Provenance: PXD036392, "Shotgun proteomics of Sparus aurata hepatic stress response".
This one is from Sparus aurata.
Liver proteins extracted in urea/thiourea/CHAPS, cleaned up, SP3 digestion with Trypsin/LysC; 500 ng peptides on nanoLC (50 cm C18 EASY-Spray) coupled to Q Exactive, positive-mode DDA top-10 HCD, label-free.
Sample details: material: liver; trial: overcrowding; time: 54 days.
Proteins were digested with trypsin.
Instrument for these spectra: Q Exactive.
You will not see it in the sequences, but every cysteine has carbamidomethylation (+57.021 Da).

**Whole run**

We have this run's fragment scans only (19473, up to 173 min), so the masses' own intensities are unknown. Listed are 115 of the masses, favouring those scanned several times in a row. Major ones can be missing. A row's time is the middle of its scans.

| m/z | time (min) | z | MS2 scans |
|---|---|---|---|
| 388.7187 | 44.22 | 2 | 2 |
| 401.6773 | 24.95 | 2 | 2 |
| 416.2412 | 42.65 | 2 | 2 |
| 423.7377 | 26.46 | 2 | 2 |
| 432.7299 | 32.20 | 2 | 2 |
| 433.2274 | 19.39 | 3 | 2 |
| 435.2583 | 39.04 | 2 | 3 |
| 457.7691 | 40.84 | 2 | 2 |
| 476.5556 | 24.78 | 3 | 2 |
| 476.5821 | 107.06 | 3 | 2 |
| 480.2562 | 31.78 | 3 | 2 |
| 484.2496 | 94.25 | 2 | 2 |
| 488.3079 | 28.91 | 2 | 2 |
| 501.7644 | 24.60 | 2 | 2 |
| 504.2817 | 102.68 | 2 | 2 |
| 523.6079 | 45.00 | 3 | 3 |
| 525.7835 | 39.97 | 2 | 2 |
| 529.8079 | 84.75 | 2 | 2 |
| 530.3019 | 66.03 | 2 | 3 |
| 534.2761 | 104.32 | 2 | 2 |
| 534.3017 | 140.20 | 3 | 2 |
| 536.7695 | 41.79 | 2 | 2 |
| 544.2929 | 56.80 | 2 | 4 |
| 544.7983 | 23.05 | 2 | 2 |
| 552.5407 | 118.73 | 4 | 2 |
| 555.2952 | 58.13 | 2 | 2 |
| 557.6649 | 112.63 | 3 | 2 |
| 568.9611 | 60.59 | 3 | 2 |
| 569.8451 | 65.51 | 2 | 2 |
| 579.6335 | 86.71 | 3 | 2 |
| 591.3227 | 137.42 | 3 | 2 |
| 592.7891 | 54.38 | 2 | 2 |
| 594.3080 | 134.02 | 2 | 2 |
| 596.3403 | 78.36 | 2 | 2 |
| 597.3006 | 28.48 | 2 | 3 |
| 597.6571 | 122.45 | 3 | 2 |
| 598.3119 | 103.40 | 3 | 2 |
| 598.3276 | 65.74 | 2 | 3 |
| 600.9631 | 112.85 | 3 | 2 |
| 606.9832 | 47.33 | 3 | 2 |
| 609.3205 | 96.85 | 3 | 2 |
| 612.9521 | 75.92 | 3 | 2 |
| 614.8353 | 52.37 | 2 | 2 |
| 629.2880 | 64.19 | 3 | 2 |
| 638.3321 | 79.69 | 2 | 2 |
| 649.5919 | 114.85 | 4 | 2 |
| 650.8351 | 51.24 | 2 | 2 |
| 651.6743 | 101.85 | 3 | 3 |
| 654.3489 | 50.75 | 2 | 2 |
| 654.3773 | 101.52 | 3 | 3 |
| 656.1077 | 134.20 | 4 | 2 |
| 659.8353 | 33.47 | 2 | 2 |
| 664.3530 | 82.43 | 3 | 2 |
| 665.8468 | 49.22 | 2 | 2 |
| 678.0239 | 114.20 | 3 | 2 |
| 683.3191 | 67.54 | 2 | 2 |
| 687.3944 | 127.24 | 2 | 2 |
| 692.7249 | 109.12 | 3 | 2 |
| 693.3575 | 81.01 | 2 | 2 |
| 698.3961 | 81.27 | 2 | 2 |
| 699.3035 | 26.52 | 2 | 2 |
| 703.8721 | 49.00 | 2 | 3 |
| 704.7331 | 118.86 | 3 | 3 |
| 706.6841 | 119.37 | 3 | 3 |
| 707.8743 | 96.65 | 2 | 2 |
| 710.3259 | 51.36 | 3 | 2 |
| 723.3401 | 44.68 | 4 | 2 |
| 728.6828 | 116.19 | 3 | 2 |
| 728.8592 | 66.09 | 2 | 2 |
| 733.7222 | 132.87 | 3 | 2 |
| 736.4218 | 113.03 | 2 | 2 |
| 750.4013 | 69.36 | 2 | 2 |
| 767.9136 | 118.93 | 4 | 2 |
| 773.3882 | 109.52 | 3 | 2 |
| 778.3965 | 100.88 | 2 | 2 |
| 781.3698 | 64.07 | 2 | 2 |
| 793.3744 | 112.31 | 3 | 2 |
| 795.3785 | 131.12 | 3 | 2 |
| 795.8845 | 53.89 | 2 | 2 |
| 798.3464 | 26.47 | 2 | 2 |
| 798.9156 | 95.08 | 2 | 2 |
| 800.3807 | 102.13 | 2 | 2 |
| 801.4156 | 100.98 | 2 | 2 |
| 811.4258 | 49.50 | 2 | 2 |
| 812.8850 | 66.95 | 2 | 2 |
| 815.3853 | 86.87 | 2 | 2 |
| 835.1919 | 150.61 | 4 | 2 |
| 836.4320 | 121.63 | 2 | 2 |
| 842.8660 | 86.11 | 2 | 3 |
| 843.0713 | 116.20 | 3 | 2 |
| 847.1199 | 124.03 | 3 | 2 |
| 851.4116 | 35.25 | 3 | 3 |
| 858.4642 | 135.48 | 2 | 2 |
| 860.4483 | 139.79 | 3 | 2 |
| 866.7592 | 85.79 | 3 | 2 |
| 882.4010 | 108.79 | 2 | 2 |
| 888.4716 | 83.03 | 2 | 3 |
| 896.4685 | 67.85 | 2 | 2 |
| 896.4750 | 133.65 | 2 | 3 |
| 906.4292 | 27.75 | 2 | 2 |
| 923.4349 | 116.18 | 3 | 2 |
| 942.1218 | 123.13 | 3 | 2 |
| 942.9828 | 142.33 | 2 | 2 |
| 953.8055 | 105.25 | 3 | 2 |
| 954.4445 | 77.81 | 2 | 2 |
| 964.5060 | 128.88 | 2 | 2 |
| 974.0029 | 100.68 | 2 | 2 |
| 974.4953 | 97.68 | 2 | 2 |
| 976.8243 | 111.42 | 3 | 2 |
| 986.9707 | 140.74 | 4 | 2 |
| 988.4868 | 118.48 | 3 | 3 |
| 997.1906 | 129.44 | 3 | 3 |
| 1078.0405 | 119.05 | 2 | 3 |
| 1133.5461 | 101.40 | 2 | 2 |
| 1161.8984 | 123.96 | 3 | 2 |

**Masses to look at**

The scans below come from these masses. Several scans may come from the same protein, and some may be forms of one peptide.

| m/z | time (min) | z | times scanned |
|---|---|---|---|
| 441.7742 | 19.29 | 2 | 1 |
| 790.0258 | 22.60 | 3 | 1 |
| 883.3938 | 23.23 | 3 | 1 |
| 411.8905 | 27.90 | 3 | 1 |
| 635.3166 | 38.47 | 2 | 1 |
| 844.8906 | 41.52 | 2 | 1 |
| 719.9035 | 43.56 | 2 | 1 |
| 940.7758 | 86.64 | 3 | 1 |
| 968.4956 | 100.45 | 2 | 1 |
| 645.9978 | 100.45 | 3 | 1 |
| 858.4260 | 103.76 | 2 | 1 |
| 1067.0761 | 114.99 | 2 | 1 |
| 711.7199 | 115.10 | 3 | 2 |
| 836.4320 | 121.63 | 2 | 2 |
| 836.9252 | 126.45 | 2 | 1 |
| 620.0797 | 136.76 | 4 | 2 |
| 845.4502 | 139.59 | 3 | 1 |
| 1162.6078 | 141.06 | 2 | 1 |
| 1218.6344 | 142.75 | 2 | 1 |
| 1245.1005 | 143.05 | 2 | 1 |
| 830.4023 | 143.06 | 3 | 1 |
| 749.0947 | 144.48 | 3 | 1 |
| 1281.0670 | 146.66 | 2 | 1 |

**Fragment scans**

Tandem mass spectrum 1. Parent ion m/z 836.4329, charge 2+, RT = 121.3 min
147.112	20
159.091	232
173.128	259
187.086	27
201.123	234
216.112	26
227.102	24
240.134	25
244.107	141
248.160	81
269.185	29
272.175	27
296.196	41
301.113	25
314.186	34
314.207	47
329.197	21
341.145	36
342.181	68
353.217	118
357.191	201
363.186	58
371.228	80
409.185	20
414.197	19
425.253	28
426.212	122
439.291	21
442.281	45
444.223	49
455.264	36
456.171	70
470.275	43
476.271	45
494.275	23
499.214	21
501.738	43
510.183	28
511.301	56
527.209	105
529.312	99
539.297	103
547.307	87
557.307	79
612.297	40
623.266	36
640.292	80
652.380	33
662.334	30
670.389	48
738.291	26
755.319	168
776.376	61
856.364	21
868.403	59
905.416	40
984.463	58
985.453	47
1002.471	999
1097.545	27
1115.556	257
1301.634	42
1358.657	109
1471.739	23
Ions assigned:
m/z 147.112: y1
m/z 159.091: immonium W
m/z 173.128: a2
m/z 201.123: b2
m/z 216.112: int. GW-CO
m/z 227.102: int. PE
m/z 244.107: int. GW
m/z 248.160: y2
m/z 296.196: b3-H2O
m/z 301.113: int. NDA
m/z 314.207: b3
m/z 341.145: int. PEN
m/z 353.217: b4-H2O
m/z 357.191: int. IGW
m/z 363.186: y3
m/z 371.228: b4
m/z 414.197: int. NDAI
m/z 456.171: int. PEND
m/z 470.275: int. IIGW
m/z 476.271: y4
m/z 501.738: y9^2
m/z 527.209: int. PENDA
m/z 529.312: a5
m/z 539.297: b5-H2O
m/z 547.307: y5
m/z 557.307: b5
m/z 640.292: int. PENDAI
m/z 652.380: b6-H2O
m/z 662.334: y6
m/z 670.389: b6
m/z 776.376: y7
m/z 905.416: y8
m/z 984.463: y9-H2O
m/z 985.453: y9-NH3
m/z 1002.471: y9
m/z 1097.545: y10-H2O
m/z 1115.556: y10
m/z 1301.634: y11
m/z 1358.657: y12
m/z 1471.739: y13
Best candidate: SIIGWLPENDAIDTK
P(correct): 99%
Protein: phosphoenolpyruvate carboxykinase (GTP) (LOC115570473, A0A671VLK4)

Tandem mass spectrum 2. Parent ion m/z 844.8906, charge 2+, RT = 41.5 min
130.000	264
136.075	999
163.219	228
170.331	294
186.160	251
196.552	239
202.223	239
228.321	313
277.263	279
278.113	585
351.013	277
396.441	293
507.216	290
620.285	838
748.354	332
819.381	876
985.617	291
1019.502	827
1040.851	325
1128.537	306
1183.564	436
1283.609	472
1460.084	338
Ions assigned:
m/z 136.075: immonium Y
m/z 278.113: b2
m/z 507.216: b4
m/z 620.285: y6
m/z 748.354: y7
m/z 819.381: y8
m/z 1019.502: y10
m/z 1283.609: y12
Best candidate: YNQTYSLAQGSAEEK
P(correct): 99%
Protein: Tubulin tyrosine ligase-like family, member 12 (TTLL12, A0A671VTM9)

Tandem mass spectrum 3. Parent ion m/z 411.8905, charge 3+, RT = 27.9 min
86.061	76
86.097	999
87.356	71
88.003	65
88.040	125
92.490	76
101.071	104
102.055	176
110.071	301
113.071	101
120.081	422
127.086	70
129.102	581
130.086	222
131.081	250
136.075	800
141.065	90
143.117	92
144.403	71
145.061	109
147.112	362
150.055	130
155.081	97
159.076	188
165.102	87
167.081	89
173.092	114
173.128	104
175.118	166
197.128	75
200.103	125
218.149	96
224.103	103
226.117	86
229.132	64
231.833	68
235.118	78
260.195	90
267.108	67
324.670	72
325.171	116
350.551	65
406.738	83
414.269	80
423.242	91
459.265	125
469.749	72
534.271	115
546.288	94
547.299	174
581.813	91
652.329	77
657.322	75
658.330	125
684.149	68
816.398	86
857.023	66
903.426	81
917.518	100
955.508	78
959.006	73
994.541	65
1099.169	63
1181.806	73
Ions assigned:
m/z 86.097: immonium L/I
m/z 101.071: immonium Q
m/z 102.055: immonium E
m/z 120.081: immonium F
m/z 129.102: y1-H2O
m/z 130.086: y1-NH3
m/z 131.081: a2
m/z 141.065: b2-H2O
m/z 147.112: y1
m/z 159.076: b2
m/z 260.195: y2
m/z 459.265: y7^2
m/z 581.813: y10^2
m/z 658.330: int. PFRQE
m/z 917.518: y7
Best candidate: ASGTPFRQELK
P(correct): 99%
Protein: Complement C3-like (LOC115576905, A0A671YCL8)

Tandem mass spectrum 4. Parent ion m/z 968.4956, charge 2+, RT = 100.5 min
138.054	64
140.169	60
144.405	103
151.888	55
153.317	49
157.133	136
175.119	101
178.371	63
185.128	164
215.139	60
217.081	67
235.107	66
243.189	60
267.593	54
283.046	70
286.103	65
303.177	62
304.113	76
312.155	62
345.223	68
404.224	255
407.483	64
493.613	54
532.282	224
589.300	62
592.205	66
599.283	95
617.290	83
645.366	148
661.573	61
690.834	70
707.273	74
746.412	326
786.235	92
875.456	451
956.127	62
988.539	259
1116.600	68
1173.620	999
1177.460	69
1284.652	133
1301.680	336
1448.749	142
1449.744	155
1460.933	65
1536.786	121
Ions assigned:
m/z 157.133: a2
m/z 175.119: y1
m/z 185.128: b2
m/z 215.139: int. LT
m/z 217.081: int. TD
m/z 235.107: int. SF
m/z 286.103: int. TDS-H2O
m/z 303.177: y2
m/z 304.113: int. TDS
m/z 404.224: y3
m/z 532.282: y4
m/z 617.290: b6-H2O
m/z 645.366: y5
m/z 746.412: y6
m/z 875.456: y7
m/z 988.539: y8
m/z 1116.600: y9
m/z 1173.620: y10
m/z 1284.652: y11-NH3
m/z 1301.680: y11
m/z 1448.749: y12
m/z 1449.744: y12 isotope
Best candidate: ALTDSFQGQIETLQTQR
P(correct): 99%
Protein: C-type lectin domain family 4 member M-like (LOC115566268, A0A671U6R0)

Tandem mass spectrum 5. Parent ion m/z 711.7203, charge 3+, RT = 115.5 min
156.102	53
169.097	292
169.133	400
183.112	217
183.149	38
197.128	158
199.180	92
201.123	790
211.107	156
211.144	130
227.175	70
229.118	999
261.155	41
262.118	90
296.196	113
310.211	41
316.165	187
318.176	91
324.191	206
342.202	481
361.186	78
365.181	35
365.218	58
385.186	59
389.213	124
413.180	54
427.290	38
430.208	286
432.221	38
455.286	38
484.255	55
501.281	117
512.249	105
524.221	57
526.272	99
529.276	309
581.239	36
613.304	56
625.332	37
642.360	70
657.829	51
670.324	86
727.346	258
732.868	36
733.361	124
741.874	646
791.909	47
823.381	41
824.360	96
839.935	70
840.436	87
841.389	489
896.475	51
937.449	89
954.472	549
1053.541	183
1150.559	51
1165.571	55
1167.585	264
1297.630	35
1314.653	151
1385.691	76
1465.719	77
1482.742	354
Ions assigned:
m/z 169.097: int. PA
m/z 169.133: int. PV-CO
m/z 183.149: int. LP-CO
m/z 197.128: int. PV
m/z 199.180: int. IL-CO
m/z 201.123: a2
m/z 211.107: b2-H2O
m/z 211.144: int. LP
m/z 227.175: int. IL
m/z 229.118: b2
m/z 261.155: y2
m/z 262.118: int. FN
m/z 310.211: int. LPV
m/z 316.165: int. PAF
m/z 318.176: y3
m/z 324.191: b3-H2O
m/z 342.202: b3
m/z 361.186: int. FNV
m/z 365.218: int. PVPA
m/z 389.213: y4
m/z 427.290: a4
m/z 430.208: int. PAFN
m/z 432.221: int. AFNV
m/z 455.286: b4
m/z 526.272: y5
m/z 529.276: int. PAFNV
m/z 613.304: y6
m/z 642.360: int. PAFNVI
m/z 657.829: y13^2
m/z 670.324: y7
m/z 727.346: y8
m/z 732.868: y15-H2O^2
m/z 733.361: y15-NH3^2
m/z 741.874: y15^2
m/z 823.381: y9-H2O
m/z 824.360: y9-NH3
m/z 839.935: y17^2
m/z 840.436: y17^2 isotope
m/z 841.389: y9
m/z 896.475: y18^2
m/z 937.449: y10-NH3
m/z 954.472: y10
m/z 1053.541: y11
m/z 1150.559: y12-NH3
m/z 1167.585: y12
m/z 1297.630: y13-NH3
m/z 1314.653: y13
m/z 1385.691: y14
m/z 1465.719: y15-NH3
m/z 1482.742: y15
Best candidate: EVILPVPAFNVINGGSHAGNK
P(correct): 99%
Protein: Beta-enolase (ENO3, A0A671TWN1)

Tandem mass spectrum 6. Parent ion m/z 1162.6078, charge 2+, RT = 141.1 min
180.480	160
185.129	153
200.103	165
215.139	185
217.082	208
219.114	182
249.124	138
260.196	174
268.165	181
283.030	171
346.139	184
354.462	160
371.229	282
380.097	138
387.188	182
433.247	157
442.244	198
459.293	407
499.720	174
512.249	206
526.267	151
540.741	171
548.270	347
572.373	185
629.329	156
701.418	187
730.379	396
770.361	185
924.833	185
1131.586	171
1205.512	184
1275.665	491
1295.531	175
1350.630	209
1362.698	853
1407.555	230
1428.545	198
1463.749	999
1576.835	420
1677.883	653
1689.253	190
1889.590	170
Ions assigned:
m/z 185.129: b2
m/z 200.103: int. AQ
m/z 215.139: int. TL
m/z 217.082: int. TD
m/z 219.114: int. AF
m/z 249.124: int. FT
m/z 260.196: y2
m/z 371.229: y3-NH3
m/z 433.247: b4
m/z 459.293: y4
m/z 548.270: b5
m/z 572.373: y5
m/z 629.329: b6-H2O
m/z 701.418: y6
m/z 730.379: b7-H2O
m/z 1275.665: y11
m/z 1362.698: y12
m/z 1463.749: y13
m/z 1576.835: y14
m/z 1677.883: y15
Best candidate: LAFTDVTLTSGNQFQELAQIK
P(correct): 99%
Protein: Complement C3-like (LOC115576905, A0A671YCL8)

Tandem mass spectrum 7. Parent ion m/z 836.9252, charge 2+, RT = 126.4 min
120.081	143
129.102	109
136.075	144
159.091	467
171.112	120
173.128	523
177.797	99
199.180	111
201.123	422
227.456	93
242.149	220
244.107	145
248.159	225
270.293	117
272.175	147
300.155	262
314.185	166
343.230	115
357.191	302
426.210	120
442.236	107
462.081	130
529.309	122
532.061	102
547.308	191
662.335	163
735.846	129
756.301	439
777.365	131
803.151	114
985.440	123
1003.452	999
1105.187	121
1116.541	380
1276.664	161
Against scan 1, the neutral mass is about 0.98 Da heavier. Recurring here: scan 1's b2, y2, y5 and y6. Moved by the same mass: scan 1's y7 to 777.365, y9 to 1003.452, y10 to 1116.541.
Ions assigned:
m/z 129.102: y1-H2O
m/z 159.091: immonium W
m/z 171.112: int. IG
m/z 173.128: a2
m/z 201.123: b2
m/z 244.107: int. GW
m/z 248.159: y2
m/z 300.155: int. DAI
m/z 357.191: int. IGW
m/z 547.308: y5
m/z 662.335: y6
m/z 777.365: y7
m/z 985.440: y9-H2O
m/z 1003.452: y9
m/z 1116.541: y10
Best candidate: SIIGWLPEN[Deamidated]DAIDTK
P(correct): 99%
Protein: phosphoenolpyruvate carboxykinase (GTP) (LOC115570473, A0A671VLK4)

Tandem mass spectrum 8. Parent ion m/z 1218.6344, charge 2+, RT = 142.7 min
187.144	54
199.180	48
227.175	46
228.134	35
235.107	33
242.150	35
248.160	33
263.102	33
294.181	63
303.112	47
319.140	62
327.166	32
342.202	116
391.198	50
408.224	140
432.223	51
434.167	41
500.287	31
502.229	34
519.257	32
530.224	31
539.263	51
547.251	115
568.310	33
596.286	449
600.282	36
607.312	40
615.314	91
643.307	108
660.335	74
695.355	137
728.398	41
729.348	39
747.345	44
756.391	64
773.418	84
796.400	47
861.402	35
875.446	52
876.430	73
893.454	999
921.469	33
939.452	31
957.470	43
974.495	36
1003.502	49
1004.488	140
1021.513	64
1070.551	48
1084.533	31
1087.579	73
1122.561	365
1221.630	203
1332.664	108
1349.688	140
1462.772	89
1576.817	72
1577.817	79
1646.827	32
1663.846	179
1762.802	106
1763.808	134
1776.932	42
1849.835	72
Ions assigned:
m/z 199.180: a2
m/z 227.175: b2
m/z 228.134: int. NL
m/z 235.107: int. DF-CO
m/z 242.150: int. LQ
m/z 263.102: int. DF
m/z 294.181: y2
m/z 303.112: int. GMN
m/z 319.140: int. FGN
m/z 327.166: int. TQP
m/z 342.202: b3
m/z 391.198: y3-NH3
m/z 408.224: y3
m/z 432.223: int. FGNL
m/z 434.167: int. DFGN
m/z 539.263: y4
m/z 596.286: y5
m/z 600.282: int. PTVGMN
m/z 643.307: b6-NH3
m/z 660.335: b6
m/z 695.355: y6
m/z 756.391: b7-NH3
m/z 773.418: b7
m/z 796.400: y7
m/z 875.446: y8-H2O
m/z 876.430: y8-NH3
m/z 893.454: y8
m/z 957.470: b9-NH3
m/z 974.495: b9
m/z 1003.502: y9-H2O
m/z 1004.488: y9-NH3
m/z 1021.513: y9
m/z 1070.551: b10-NH3
m/z 1087.579: b10
m/z 1122.561: y10
m/z 1221.630: y11
m/z 1332.664: y12-NH3
m/z 1349.688: y12
m/z 1462.772: y13
m/z 1576.817: y14
m/z 1577.817: y14 isotope
m/z 1646.827: y15-NH3
m/z 1663.846: y15
m/z 1776.932: y16
Best candidate: LLDFGNLSNLQVTQPTVGMNFK
P(correct): 99%
Protein: Small ribosomal subunit protein eS17 (RPS17, A0A671TLV1)
Likely interfering peptide: TLQGSVSPMTDSFYNTVMEVTK (2+, m/z 1218.08): y2 248.160, y5 607.312, y8 921.469, y9 1084.533, y15 1762.802, y16 1849.835

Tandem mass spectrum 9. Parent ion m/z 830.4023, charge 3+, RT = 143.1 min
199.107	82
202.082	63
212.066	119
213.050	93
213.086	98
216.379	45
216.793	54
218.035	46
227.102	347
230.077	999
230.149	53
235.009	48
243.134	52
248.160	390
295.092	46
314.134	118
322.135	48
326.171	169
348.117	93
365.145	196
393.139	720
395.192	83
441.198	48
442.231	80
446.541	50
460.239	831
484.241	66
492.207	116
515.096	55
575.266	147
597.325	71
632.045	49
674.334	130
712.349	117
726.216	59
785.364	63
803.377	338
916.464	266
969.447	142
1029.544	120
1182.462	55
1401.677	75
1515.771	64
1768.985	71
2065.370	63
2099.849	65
Ions assigned:
m/z 199.107: int. PE-CO
m/z 202.082: a2
m/z 212.066: b2-H2O
m/z 213.050: b2-NH3
m/z 213.086: int. DP
m/z 227.102: int. PE
m/z 230.077: b2
m/z 230.149: y2-H2O
m/z 243.134: int. EL
m/z 248.160: y2
m/z 314.134: int. PDT
m/z 326.171: int. VPE
m/z 365.145: a3
m/z 393.139: b3
m/z 441.198: int. EVDP
m/z 442.231: y4-H2O
m/z 460.239: y4
m/z 484.241: int. PEVSA
m/z 492.207: b4
m/z 575.266: y5
m/z 597.325: int. PEVSAL
m/z 674.334: y6
m/z 785.364: y7-H2O
m/z 803.377: y7
m/z 916.464: y8
m/z 1029.544: y9
m/z 1401.677: y12
Best candidate: DNYVPEVSALDQELIEVDPDTK
P(correct): 99%
Protein: Small ribosomal subunit protein eS17 (RPS17, A0A671TLV1)

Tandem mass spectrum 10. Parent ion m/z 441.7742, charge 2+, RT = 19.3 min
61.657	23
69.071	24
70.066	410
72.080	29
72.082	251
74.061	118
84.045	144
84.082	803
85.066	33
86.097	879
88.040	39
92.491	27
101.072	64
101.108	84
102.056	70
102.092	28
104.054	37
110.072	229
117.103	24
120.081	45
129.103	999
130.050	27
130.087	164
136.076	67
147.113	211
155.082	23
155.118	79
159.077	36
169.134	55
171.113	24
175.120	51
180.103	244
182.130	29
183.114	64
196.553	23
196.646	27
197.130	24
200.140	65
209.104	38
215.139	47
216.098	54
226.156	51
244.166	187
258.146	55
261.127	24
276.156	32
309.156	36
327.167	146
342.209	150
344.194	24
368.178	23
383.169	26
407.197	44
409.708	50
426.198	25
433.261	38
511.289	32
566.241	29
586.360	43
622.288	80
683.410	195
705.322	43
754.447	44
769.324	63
Ions assigned:
m/z 70.066: immonium P
m/z 74.061: immonium T
m/z 84.045: immonium Q-NH3
m/z 84.082: immonium K-NH3
m/z 86.097: immonium L/I
m/z 101.072: immonium Q
m/z 101.108: a1
m/z 129.103: y1-H2O
m/z 130.087: y1-NH3
m/z 147.113: y1
m/z 182.130: b2-H2O
m/z 183.114: b2-NH3
m/z 200.140: b2
m/z 226.156: y2-H2O
m/z 244.166: y2
m/z 309.156: int. PTQ-H2O
m/z 327.167: int. PTQ
m/z 342.209: y6^2
m/z 433.261: precursor-NH3^2
m/z 586.360: y5
m/z 683.410: y6
m/z 754.447: y7
Best candidate: KAPTQLPK
P(correct): 99%
Protein: phosphoenolpyruvate carboxykinase (GTP) (LOC115570473, A0A671VLK4)

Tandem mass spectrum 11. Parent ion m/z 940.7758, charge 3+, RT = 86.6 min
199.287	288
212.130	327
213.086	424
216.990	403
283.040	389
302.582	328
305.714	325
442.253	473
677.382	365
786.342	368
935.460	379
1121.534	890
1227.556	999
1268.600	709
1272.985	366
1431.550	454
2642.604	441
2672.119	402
Ions assigned:
m/z 213.086: int. PD
m/z 677.382: y7
m/z 935.460: y9
m/z 1121.534: y11
m/z 1227.556: b12
m/z 1268.600: y12
Best candidate: GVSQPDRASEEAPDLFGEEEASSTLAK
P(correct): 60%
Competing matches: another sequence or form, 40%
Protein: Sorting nexin-2 (SNX1, A0A671UAB7), if the peptide is right

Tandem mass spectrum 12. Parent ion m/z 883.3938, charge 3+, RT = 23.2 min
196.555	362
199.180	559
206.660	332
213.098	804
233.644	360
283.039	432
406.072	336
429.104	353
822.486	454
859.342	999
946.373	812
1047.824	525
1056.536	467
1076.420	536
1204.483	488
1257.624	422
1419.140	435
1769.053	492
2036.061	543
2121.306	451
Ions assigned:
m/z 199.180: a2
m/z 213.098: y2
m/z 859.342: y8
m/z 946.373: y9
m/z 1056.536: b9
m/z 1257.624: b12
Best candidate: LLNDRNTTQGGSSTQESSTEEEAHG
P(correct): 60%
Competing matches: another sequence or form, 40%
Protein: Metal transporter (CNNM3, A0A671TPF6), if the peptide is right

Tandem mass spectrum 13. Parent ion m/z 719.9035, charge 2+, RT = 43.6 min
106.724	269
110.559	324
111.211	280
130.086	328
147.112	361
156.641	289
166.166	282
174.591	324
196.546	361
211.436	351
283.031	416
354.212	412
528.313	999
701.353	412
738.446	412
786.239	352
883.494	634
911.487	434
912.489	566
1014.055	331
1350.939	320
Ions assigned:
m/z 130.086: y1-NH3
m/z 147.112: y1
m/z 528.313: y6
m/z 701.353: b6
m/z 738.446: y8
m/z 883.494: a8
m/z 911.487: b8
Best candidate: SQRDTIPIPAGGVK
P(correct): 60%
Competing matches: another sequence or form, 40%
Protein: phosphoenolpyruvate carboxykinase (GTP) (LOC115570473, A0A671VLK4), if the peptide is right

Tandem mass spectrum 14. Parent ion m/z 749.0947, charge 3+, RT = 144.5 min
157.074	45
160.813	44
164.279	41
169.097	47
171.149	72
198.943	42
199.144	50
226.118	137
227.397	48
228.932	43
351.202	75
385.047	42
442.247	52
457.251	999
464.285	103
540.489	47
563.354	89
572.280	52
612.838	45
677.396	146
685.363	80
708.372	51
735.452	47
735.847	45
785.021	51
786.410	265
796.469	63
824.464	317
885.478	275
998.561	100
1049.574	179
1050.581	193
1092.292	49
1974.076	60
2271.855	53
Ions assigned:
m/z 169.097: int. PA
m/z 171.149: a2
m/z 199.144: b2
m/z 226.118: int. PQ
m/z 351.202: int. VPPG
m/z 457.251: y4
m/z 464.285: int. PPGVL
m/z 563.354: int. PPGVLV
m/z 572.280: y5
m/z 685.363: y6
m/z 786.410: y7
m/z 885.478: y8
m/z 998.561: y9
Best candidate: VVPPGVLVNFPQIVTLDPANR
P(correct): 90%
Protein: Complement C3-like (LOC115576905, A0A671YCL8)

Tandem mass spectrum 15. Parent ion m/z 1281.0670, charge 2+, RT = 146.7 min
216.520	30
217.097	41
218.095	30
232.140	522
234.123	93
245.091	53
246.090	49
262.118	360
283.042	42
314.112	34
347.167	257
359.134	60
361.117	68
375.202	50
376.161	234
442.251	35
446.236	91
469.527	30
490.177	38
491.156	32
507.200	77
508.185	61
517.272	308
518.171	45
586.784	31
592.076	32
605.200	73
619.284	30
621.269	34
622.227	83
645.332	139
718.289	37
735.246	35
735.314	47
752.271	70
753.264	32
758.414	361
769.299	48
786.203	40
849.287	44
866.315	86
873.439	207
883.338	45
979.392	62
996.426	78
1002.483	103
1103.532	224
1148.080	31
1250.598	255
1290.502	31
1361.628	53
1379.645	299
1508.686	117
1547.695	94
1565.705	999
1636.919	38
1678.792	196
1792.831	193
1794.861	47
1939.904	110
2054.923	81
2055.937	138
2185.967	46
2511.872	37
Ions assigned:
m/z 218.095: int. NM-CO
m/z 232.140: y2
m/z 234.123: a2
m/z 245.091: b2-NH3
m/z 246.090: int. NM
m/z 262.118: b2
m/z 347.167: y3
m/z 359.134: b3-NH3
m/z 361.117: int. NMD
m/z 375.202: int. FNI
m/z 376.161: b3
m/z 446.236: y4
m/z 490.177: b4-NH3
m/z 507.200: b4
m/z 508.185: int. FNMD
m/z 517.272: y5
m/z 605.200: b5-NH3
m/z 622.227: b5
m/z 645.332: y6
m/z 752.271: b6-NH3
m/z 758.414: y7
m/z 769.299: b6
m/z 866.315: b7-NH3
m/z 873.439: y8
m/z 883.338: b7
m/z 979.392: b8-NH3
m/z 996.426: b8
m/z 1002.483: y9
m/z 1103.532: y10
m/z 1250.598: y11
m/z 1361.628: y12-H2O
m/z 1379.645: y12
m/z 1508.686: y13
m/z 1547.695: y14-H2O
m/z 1565.705: y14
m/z 1678.792: y15
m/z 1792.831: y16
m/z 1939.904: y17
m/z 2054.923: y18
m/z 2055.937: y18 isotope
m/z 2185.967: y19
Best candidate: NFNMDFNIGEEFTEDLQAVDGR
P(correct): 99%
Protein: Cellular retinoic acid-binding protein 1 (rbp5, A0A671WK85)

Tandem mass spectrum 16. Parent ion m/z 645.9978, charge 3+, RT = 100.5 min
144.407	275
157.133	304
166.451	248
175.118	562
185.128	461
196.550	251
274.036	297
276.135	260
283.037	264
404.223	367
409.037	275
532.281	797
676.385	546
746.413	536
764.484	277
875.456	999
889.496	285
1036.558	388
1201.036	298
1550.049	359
Same neutral mass as scan 4, at another charge and at about the same time. The peaks in common include that scan's b2, y1, y3, y4, y6 and y7.
Ions assigned:
m/z 157.133: a2
m/z 175.118: y1
m/z 185.128: b2
m/z 276.135: int. FQ
m/z 404.223: y3
m/z 532.281: y4
m/z 746.413: y6
m/z 875.456: y7
Best candidate: ALTDSFQGQIETLQTQR
P(correct): 90%
Protein: C-type lectin domain family 4 member M-like (LOC115566268, A0A671U6R0)

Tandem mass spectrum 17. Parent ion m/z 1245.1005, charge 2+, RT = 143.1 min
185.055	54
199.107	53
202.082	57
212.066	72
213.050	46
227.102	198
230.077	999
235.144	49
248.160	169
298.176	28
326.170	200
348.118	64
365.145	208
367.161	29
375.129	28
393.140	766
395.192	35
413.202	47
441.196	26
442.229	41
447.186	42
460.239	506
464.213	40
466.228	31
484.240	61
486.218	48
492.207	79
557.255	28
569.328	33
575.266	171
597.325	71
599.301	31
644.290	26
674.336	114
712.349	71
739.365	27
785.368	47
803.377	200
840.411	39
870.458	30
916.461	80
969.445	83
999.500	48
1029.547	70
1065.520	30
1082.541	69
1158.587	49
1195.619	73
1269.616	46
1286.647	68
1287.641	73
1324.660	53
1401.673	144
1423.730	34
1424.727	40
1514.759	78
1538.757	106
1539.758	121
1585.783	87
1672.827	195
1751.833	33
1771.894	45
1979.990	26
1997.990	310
The same neutral mass as scan 9, in a different charge state and at about the same time. The peaks in common include that scan's y2, y4, y5, y6, y7, y8, y9 and y12.
Ions assigned:
m/z 199.107: int. PE-CO
m/z 202.082: a2
m/z 212.066: b2-H2O
m/z 213.050: b2-NH3
m/z 227.102: int. PE
m/z 230.077: b2
m/z 248.160: y2
m/z 326.170: int. VPE
m/z 365.145: a3
m/z 375.129: b3-H2O
m/z 393.140: b3
m/z 413.202: int. PEVS
m/z 441.196: int. EVDP
m/z 442.229: y4-H2O
m/z 460.239: y4
m/z 464.213: a4
m/z 484.240: int. PEVSA
m/z 486.218: int. LDQE
m/z 492.207: b4
m/z 557.255: y5-H2O
m/z 575.266: y5
m/z 597.325: int. PEVSAL
m/z 674.336: y6
m/z 785.368: y7-H2O
m/z 803.377: y7
m/z 916.461: y8
m/z 999.500: y18^2
m/z 1029.547: y9
m/z 1158.587: y10
m/z 1269.616: y11-NH3
m/z 1286.647: y11
m/z 1287.641: y11 isotope
m/z 1401.673: y12
m/z 1514.759: y13
m/z 1585.783: y14
m/z 1672.827: y15
m/z 1771.894: y16
m/z 1979.990: y18-H2O
m/z 1997.990: y18
Best candidate: DNYVPEVSALDQELIEVDPDTK
P(correct): 99%
Protein: Small ribosomal subunit protein eS17 (RPS17, A0A671TLV1)

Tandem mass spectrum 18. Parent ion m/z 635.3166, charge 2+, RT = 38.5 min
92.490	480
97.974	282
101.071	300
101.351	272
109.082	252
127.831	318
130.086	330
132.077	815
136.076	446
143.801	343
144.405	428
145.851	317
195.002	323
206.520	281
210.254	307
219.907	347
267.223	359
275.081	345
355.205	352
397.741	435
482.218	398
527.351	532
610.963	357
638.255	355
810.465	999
Ions assigned:
m/z 101.071: immonium Q
m/z 130.086: y1-NH3
m/z 275.081: b2
m/z 527.351: y5
m/z 810.465: y8
Best candidate: NCGQPDAPAVLK
P(correct): 90%
Protein: Ganglioside GM2 activator (GM2A, A0A671UHM3)

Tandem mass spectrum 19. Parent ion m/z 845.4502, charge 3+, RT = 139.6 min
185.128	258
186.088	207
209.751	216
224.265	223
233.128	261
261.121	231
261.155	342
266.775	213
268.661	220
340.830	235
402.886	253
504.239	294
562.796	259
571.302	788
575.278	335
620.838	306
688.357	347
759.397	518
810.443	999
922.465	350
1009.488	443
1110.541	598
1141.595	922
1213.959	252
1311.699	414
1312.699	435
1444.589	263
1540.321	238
Ions assigned:
m/z 185.128: int. AI
m/z 186.088: int. AN
m/z 233.128: b4-NH3^2
m/z 261.121: int. PY
m/z 261.155: y2
m/z 504.239: y4
m/z 571.302: b10^2
m/z 575.278: y5
m/z 620.838: b11^2
m/z 688.357: y6
m/z 759.397: y7
m/z 810.443: b7
m/z 922.465: y8
m/z 1009.488: y9
m/z 1110.541: y10
m/z 1141.595: b10
m/z 1311.699: b12
m/z 1312.699: b12 isotope
Best candidate: RLPDLTNPYAVAITSYALANENK
P(correct): 99%
Protein: Complement C3-like (LOC115576905, A0A671YCL8)

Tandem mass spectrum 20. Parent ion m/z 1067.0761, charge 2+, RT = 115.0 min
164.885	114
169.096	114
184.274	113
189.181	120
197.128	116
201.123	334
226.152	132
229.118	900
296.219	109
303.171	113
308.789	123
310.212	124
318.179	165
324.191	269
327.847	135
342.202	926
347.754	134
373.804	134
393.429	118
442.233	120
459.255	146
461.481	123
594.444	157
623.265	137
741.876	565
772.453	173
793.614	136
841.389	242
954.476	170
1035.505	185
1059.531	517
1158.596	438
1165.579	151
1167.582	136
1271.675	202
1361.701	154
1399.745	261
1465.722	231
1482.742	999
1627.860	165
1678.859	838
Same neutral mass as scan 5, in a different charge state and at about the same time. Recurring here: that scan's b2, b3, y3, y9, y10, y12, y15 and y15^2.
Ions assigned:
m/z 169.096: int. PA
m/z 197.128: int. PV
m/z 201.123: a2
m/z 229.118: b2
m/z 310.212: int. LPV
m/z 318.179: y3
m/z 324.191: b3-H2O
m/z 342.202: b3
m/z 741.876: y15^2
m/z 841.389: y9
m/z 954.476: y10
m/z 1167.582: y12
m/z 1465.722: y15-NH3
m/z 1482.742: y15
m/z 1678.859: y17
Best candidate: EVILPVPAFNVINGGSHAGNK
P(correct): 90%
Protein: Beta-enolase (ENO3, A0A671TWN1)
Likely interfering peptide: FTASTDIQIVGDDLTVTNPK (2+, m/z 1068.05): y4 459.255, b6 623.265, y7 772.453, y10 1059.531, y11 1158.596, y12 1271.675, y13 1399.745, y15 1627.860

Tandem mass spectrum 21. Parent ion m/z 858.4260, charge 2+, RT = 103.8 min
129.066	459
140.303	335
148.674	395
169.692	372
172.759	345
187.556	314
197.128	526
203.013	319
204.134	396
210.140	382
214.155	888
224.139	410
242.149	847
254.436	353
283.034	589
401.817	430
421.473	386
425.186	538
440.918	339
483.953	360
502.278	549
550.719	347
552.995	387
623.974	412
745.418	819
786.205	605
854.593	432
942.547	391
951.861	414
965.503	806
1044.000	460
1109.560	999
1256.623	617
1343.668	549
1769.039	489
Ions assigned:
m/z 204.134: y2
m/z 214.155: a2
m/z 224.139: b2-H2O
m/z 242.149: b2
m/z 745.418: y8
m/z 965.503: y10
m/z 1109.560: y12
m/z 1256.623: y13
m/z 1343.668: y14
Best candidate: QIMSFGSGYGGNSLLGK
P(correct): 90%
Protein: phosphoenolpyruvate carboxykinase (GTP) (LOC115570473, A0A671VLK4)

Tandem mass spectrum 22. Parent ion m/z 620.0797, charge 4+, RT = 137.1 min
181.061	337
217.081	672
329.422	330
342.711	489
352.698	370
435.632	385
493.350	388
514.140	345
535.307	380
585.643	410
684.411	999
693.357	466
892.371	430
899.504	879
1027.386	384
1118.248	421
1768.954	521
Ions assigned:
m/z 217.081: a2
m/z 342.711: y6^2
m/z 535.307: y10^2
m/z 684.411: y6
m/z 899.504: y8
Best candidate: DEGWLAEHMLILGITNPQGVKR
P(correct): 60%
Competing matches: another sequence or form, 40%
Protein: phosphoenolpyruvate carboxykinase (GTP) (LOC115570473, A0A671VLK4), if the peptide is right

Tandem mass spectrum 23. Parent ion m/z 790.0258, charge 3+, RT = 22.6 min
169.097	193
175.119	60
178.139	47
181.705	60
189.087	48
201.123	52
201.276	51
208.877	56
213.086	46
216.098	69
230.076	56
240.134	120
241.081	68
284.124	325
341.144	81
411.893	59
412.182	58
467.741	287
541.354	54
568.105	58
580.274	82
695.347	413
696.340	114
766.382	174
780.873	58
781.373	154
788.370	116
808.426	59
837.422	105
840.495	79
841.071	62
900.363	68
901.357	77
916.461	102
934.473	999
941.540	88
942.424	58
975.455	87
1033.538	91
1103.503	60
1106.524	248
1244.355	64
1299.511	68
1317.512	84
Ions assigned:
m/z 169.097: int. PA
m/z 189.087: int. ST
m/z 201.123: int. TV
m/z 216.098: b2
m/z 230.076: int. ND
m/z 240.134: int. PAA
m/z 341.144: int. PQD
m/z 412.182: int. APQD
m/z 467.741: y9^2
m/z 580.274: int. PAAPQD
m/z 695.347: y6
m/z 766.382: y7
m/z 837.422: y8
m/z 900.363: b9-H2O
m/z 901.357: b9-NH3
m/z 916.461: y9-H2O
m/z 934.473: y9
m/z 1033.538: y10
m/z 1317.512: b13-H2O
Best candidate: QSETGGTQENDSTVPAAPQDAHK
P(correct): 90%
Protein: FYVE, RhoGEF and PH domain containing 4a (fgd4a, A0A671U4V2)

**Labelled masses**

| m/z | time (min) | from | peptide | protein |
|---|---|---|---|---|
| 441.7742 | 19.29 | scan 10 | KAPTQLPK | phosphoenolpyruvate carboxykinase (GTP) (A0A671VLK4) |
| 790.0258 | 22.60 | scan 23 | QSETGGTQENDSTVPAAPQDAHK | fgd4a |
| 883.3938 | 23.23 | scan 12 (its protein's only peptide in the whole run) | LLNDRNTTQGGSSTQESSTEEEAHG (uncertain) | CNNM3, if the peptide is right (rests on one peptide) |
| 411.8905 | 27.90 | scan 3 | ASGTPFRQELK | Complement C3-like (A0A671YCL8) |
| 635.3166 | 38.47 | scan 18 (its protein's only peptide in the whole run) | NCGQPDAPAVLK | GM2A (rests on one peptide) |
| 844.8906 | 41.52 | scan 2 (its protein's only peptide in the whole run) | YNQTYSLAQGSAEEK | TTLL12 (rests on one peptide) |
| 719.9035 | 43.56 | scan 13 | SQRDTIPIPAGGVK (uncertain) | phosphoenolpyruvate carboxykinase (GTP) (A0A671VLK4), if the peptide is right |
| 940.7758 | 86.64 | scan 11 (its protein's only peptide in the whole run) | GVSQPDRASEEAPDLFGEEEASSTLAK (uncertain) | SNX1, if the peptide is right (rests on one peptide) |
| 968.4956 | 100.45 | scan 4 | ALTDSFQGQIETLQTQR | C-type lectin domain family 4 member M-like (A0A671U6R0) |
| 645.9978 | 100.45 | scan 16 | ALTDSFQGQIETLQTQR | C-type lectin domain family 4 member M-like (A0A671U6R0) |
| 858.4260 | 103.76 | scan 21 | QIMSFGSGYGGNSLLGK | phosphoenolpyruvate carboxykinase (GTP) (A0A671VLK4) |
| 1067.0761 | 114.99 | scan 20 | EVILPVPAFNVINGGSHAGNK | ENO3 |
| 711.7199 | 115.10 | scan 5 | EVILPVPAFNVINGGSHAGNK | ENO3 |
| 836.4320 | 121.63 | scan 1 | SIIGWLPENDAIDTK | phosphoenolpyruvate carboxykinase (GTP) (A0A671VLK4) |
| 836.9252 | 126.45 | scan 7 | SIIGWLPEN[Deamidated]DAIDTK | phosphoenolpyruvate carboxykinase (GTP) (A0A671VLK4) |
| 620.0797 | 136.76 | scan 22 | DEGWLAEHMLILGITNPQGVKR (uncertain) | phosphoenolpyruvate carboxykinase (GTP) (A0A671VLK4), if the peptide is right |
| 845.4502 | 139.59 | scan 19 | RLPDLTNPYAVAITSYALANENK | Complement C3-like (A0A671YCL8) |
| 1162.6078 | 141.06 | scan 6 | LAFTDVTLTSGNQFQELAQIK | Complement C3-like (A0A671YCL8) |
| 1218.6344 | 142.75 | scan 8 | LLDFGNLSNLQVTQPTVGMNFK | RPS17 |
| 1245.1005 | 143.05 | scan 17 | DNYVPEVSALDQELIEVDPDTK | RPS17 |
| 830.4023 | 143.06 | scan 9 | DNYVPEVSALDQELIEVDPDTK | RPS17 |
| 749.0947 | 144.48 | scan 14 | VVPPGVLVNFPQIVTLDPANR | Complement C3-like (A0A671YCL8) |
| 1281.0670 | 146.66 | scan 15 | NFNMDFNIGEEFTEDLQAVDGR | rbp5 |

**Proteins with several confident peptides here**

- Scans 1, 7, 10 and 21: 3 peptides of phosphoenolpyruvate carboxykinase (GTP) (LOC115570473, A0A671VLK4). These scans cover residues 240-256, 504-511 and 558-572 of its 627 residues. Scans 13 and 22 may belong here too.
- Scans 3, 6, 14 and 19: 4 peptides of Complement C3-like (LOC115576905, A0A671YCL8). These scans cover residues 71-91, 640-650, 926-946 and 1173-1195 of its 1658 residues.
- Scans 8, 9 and 17: 2 peptides of Small ribosomal subunit protein eS17 (RPS17, A0A671TLV1). These scans cover residues 82-103 and 108-129 of its 134 residues.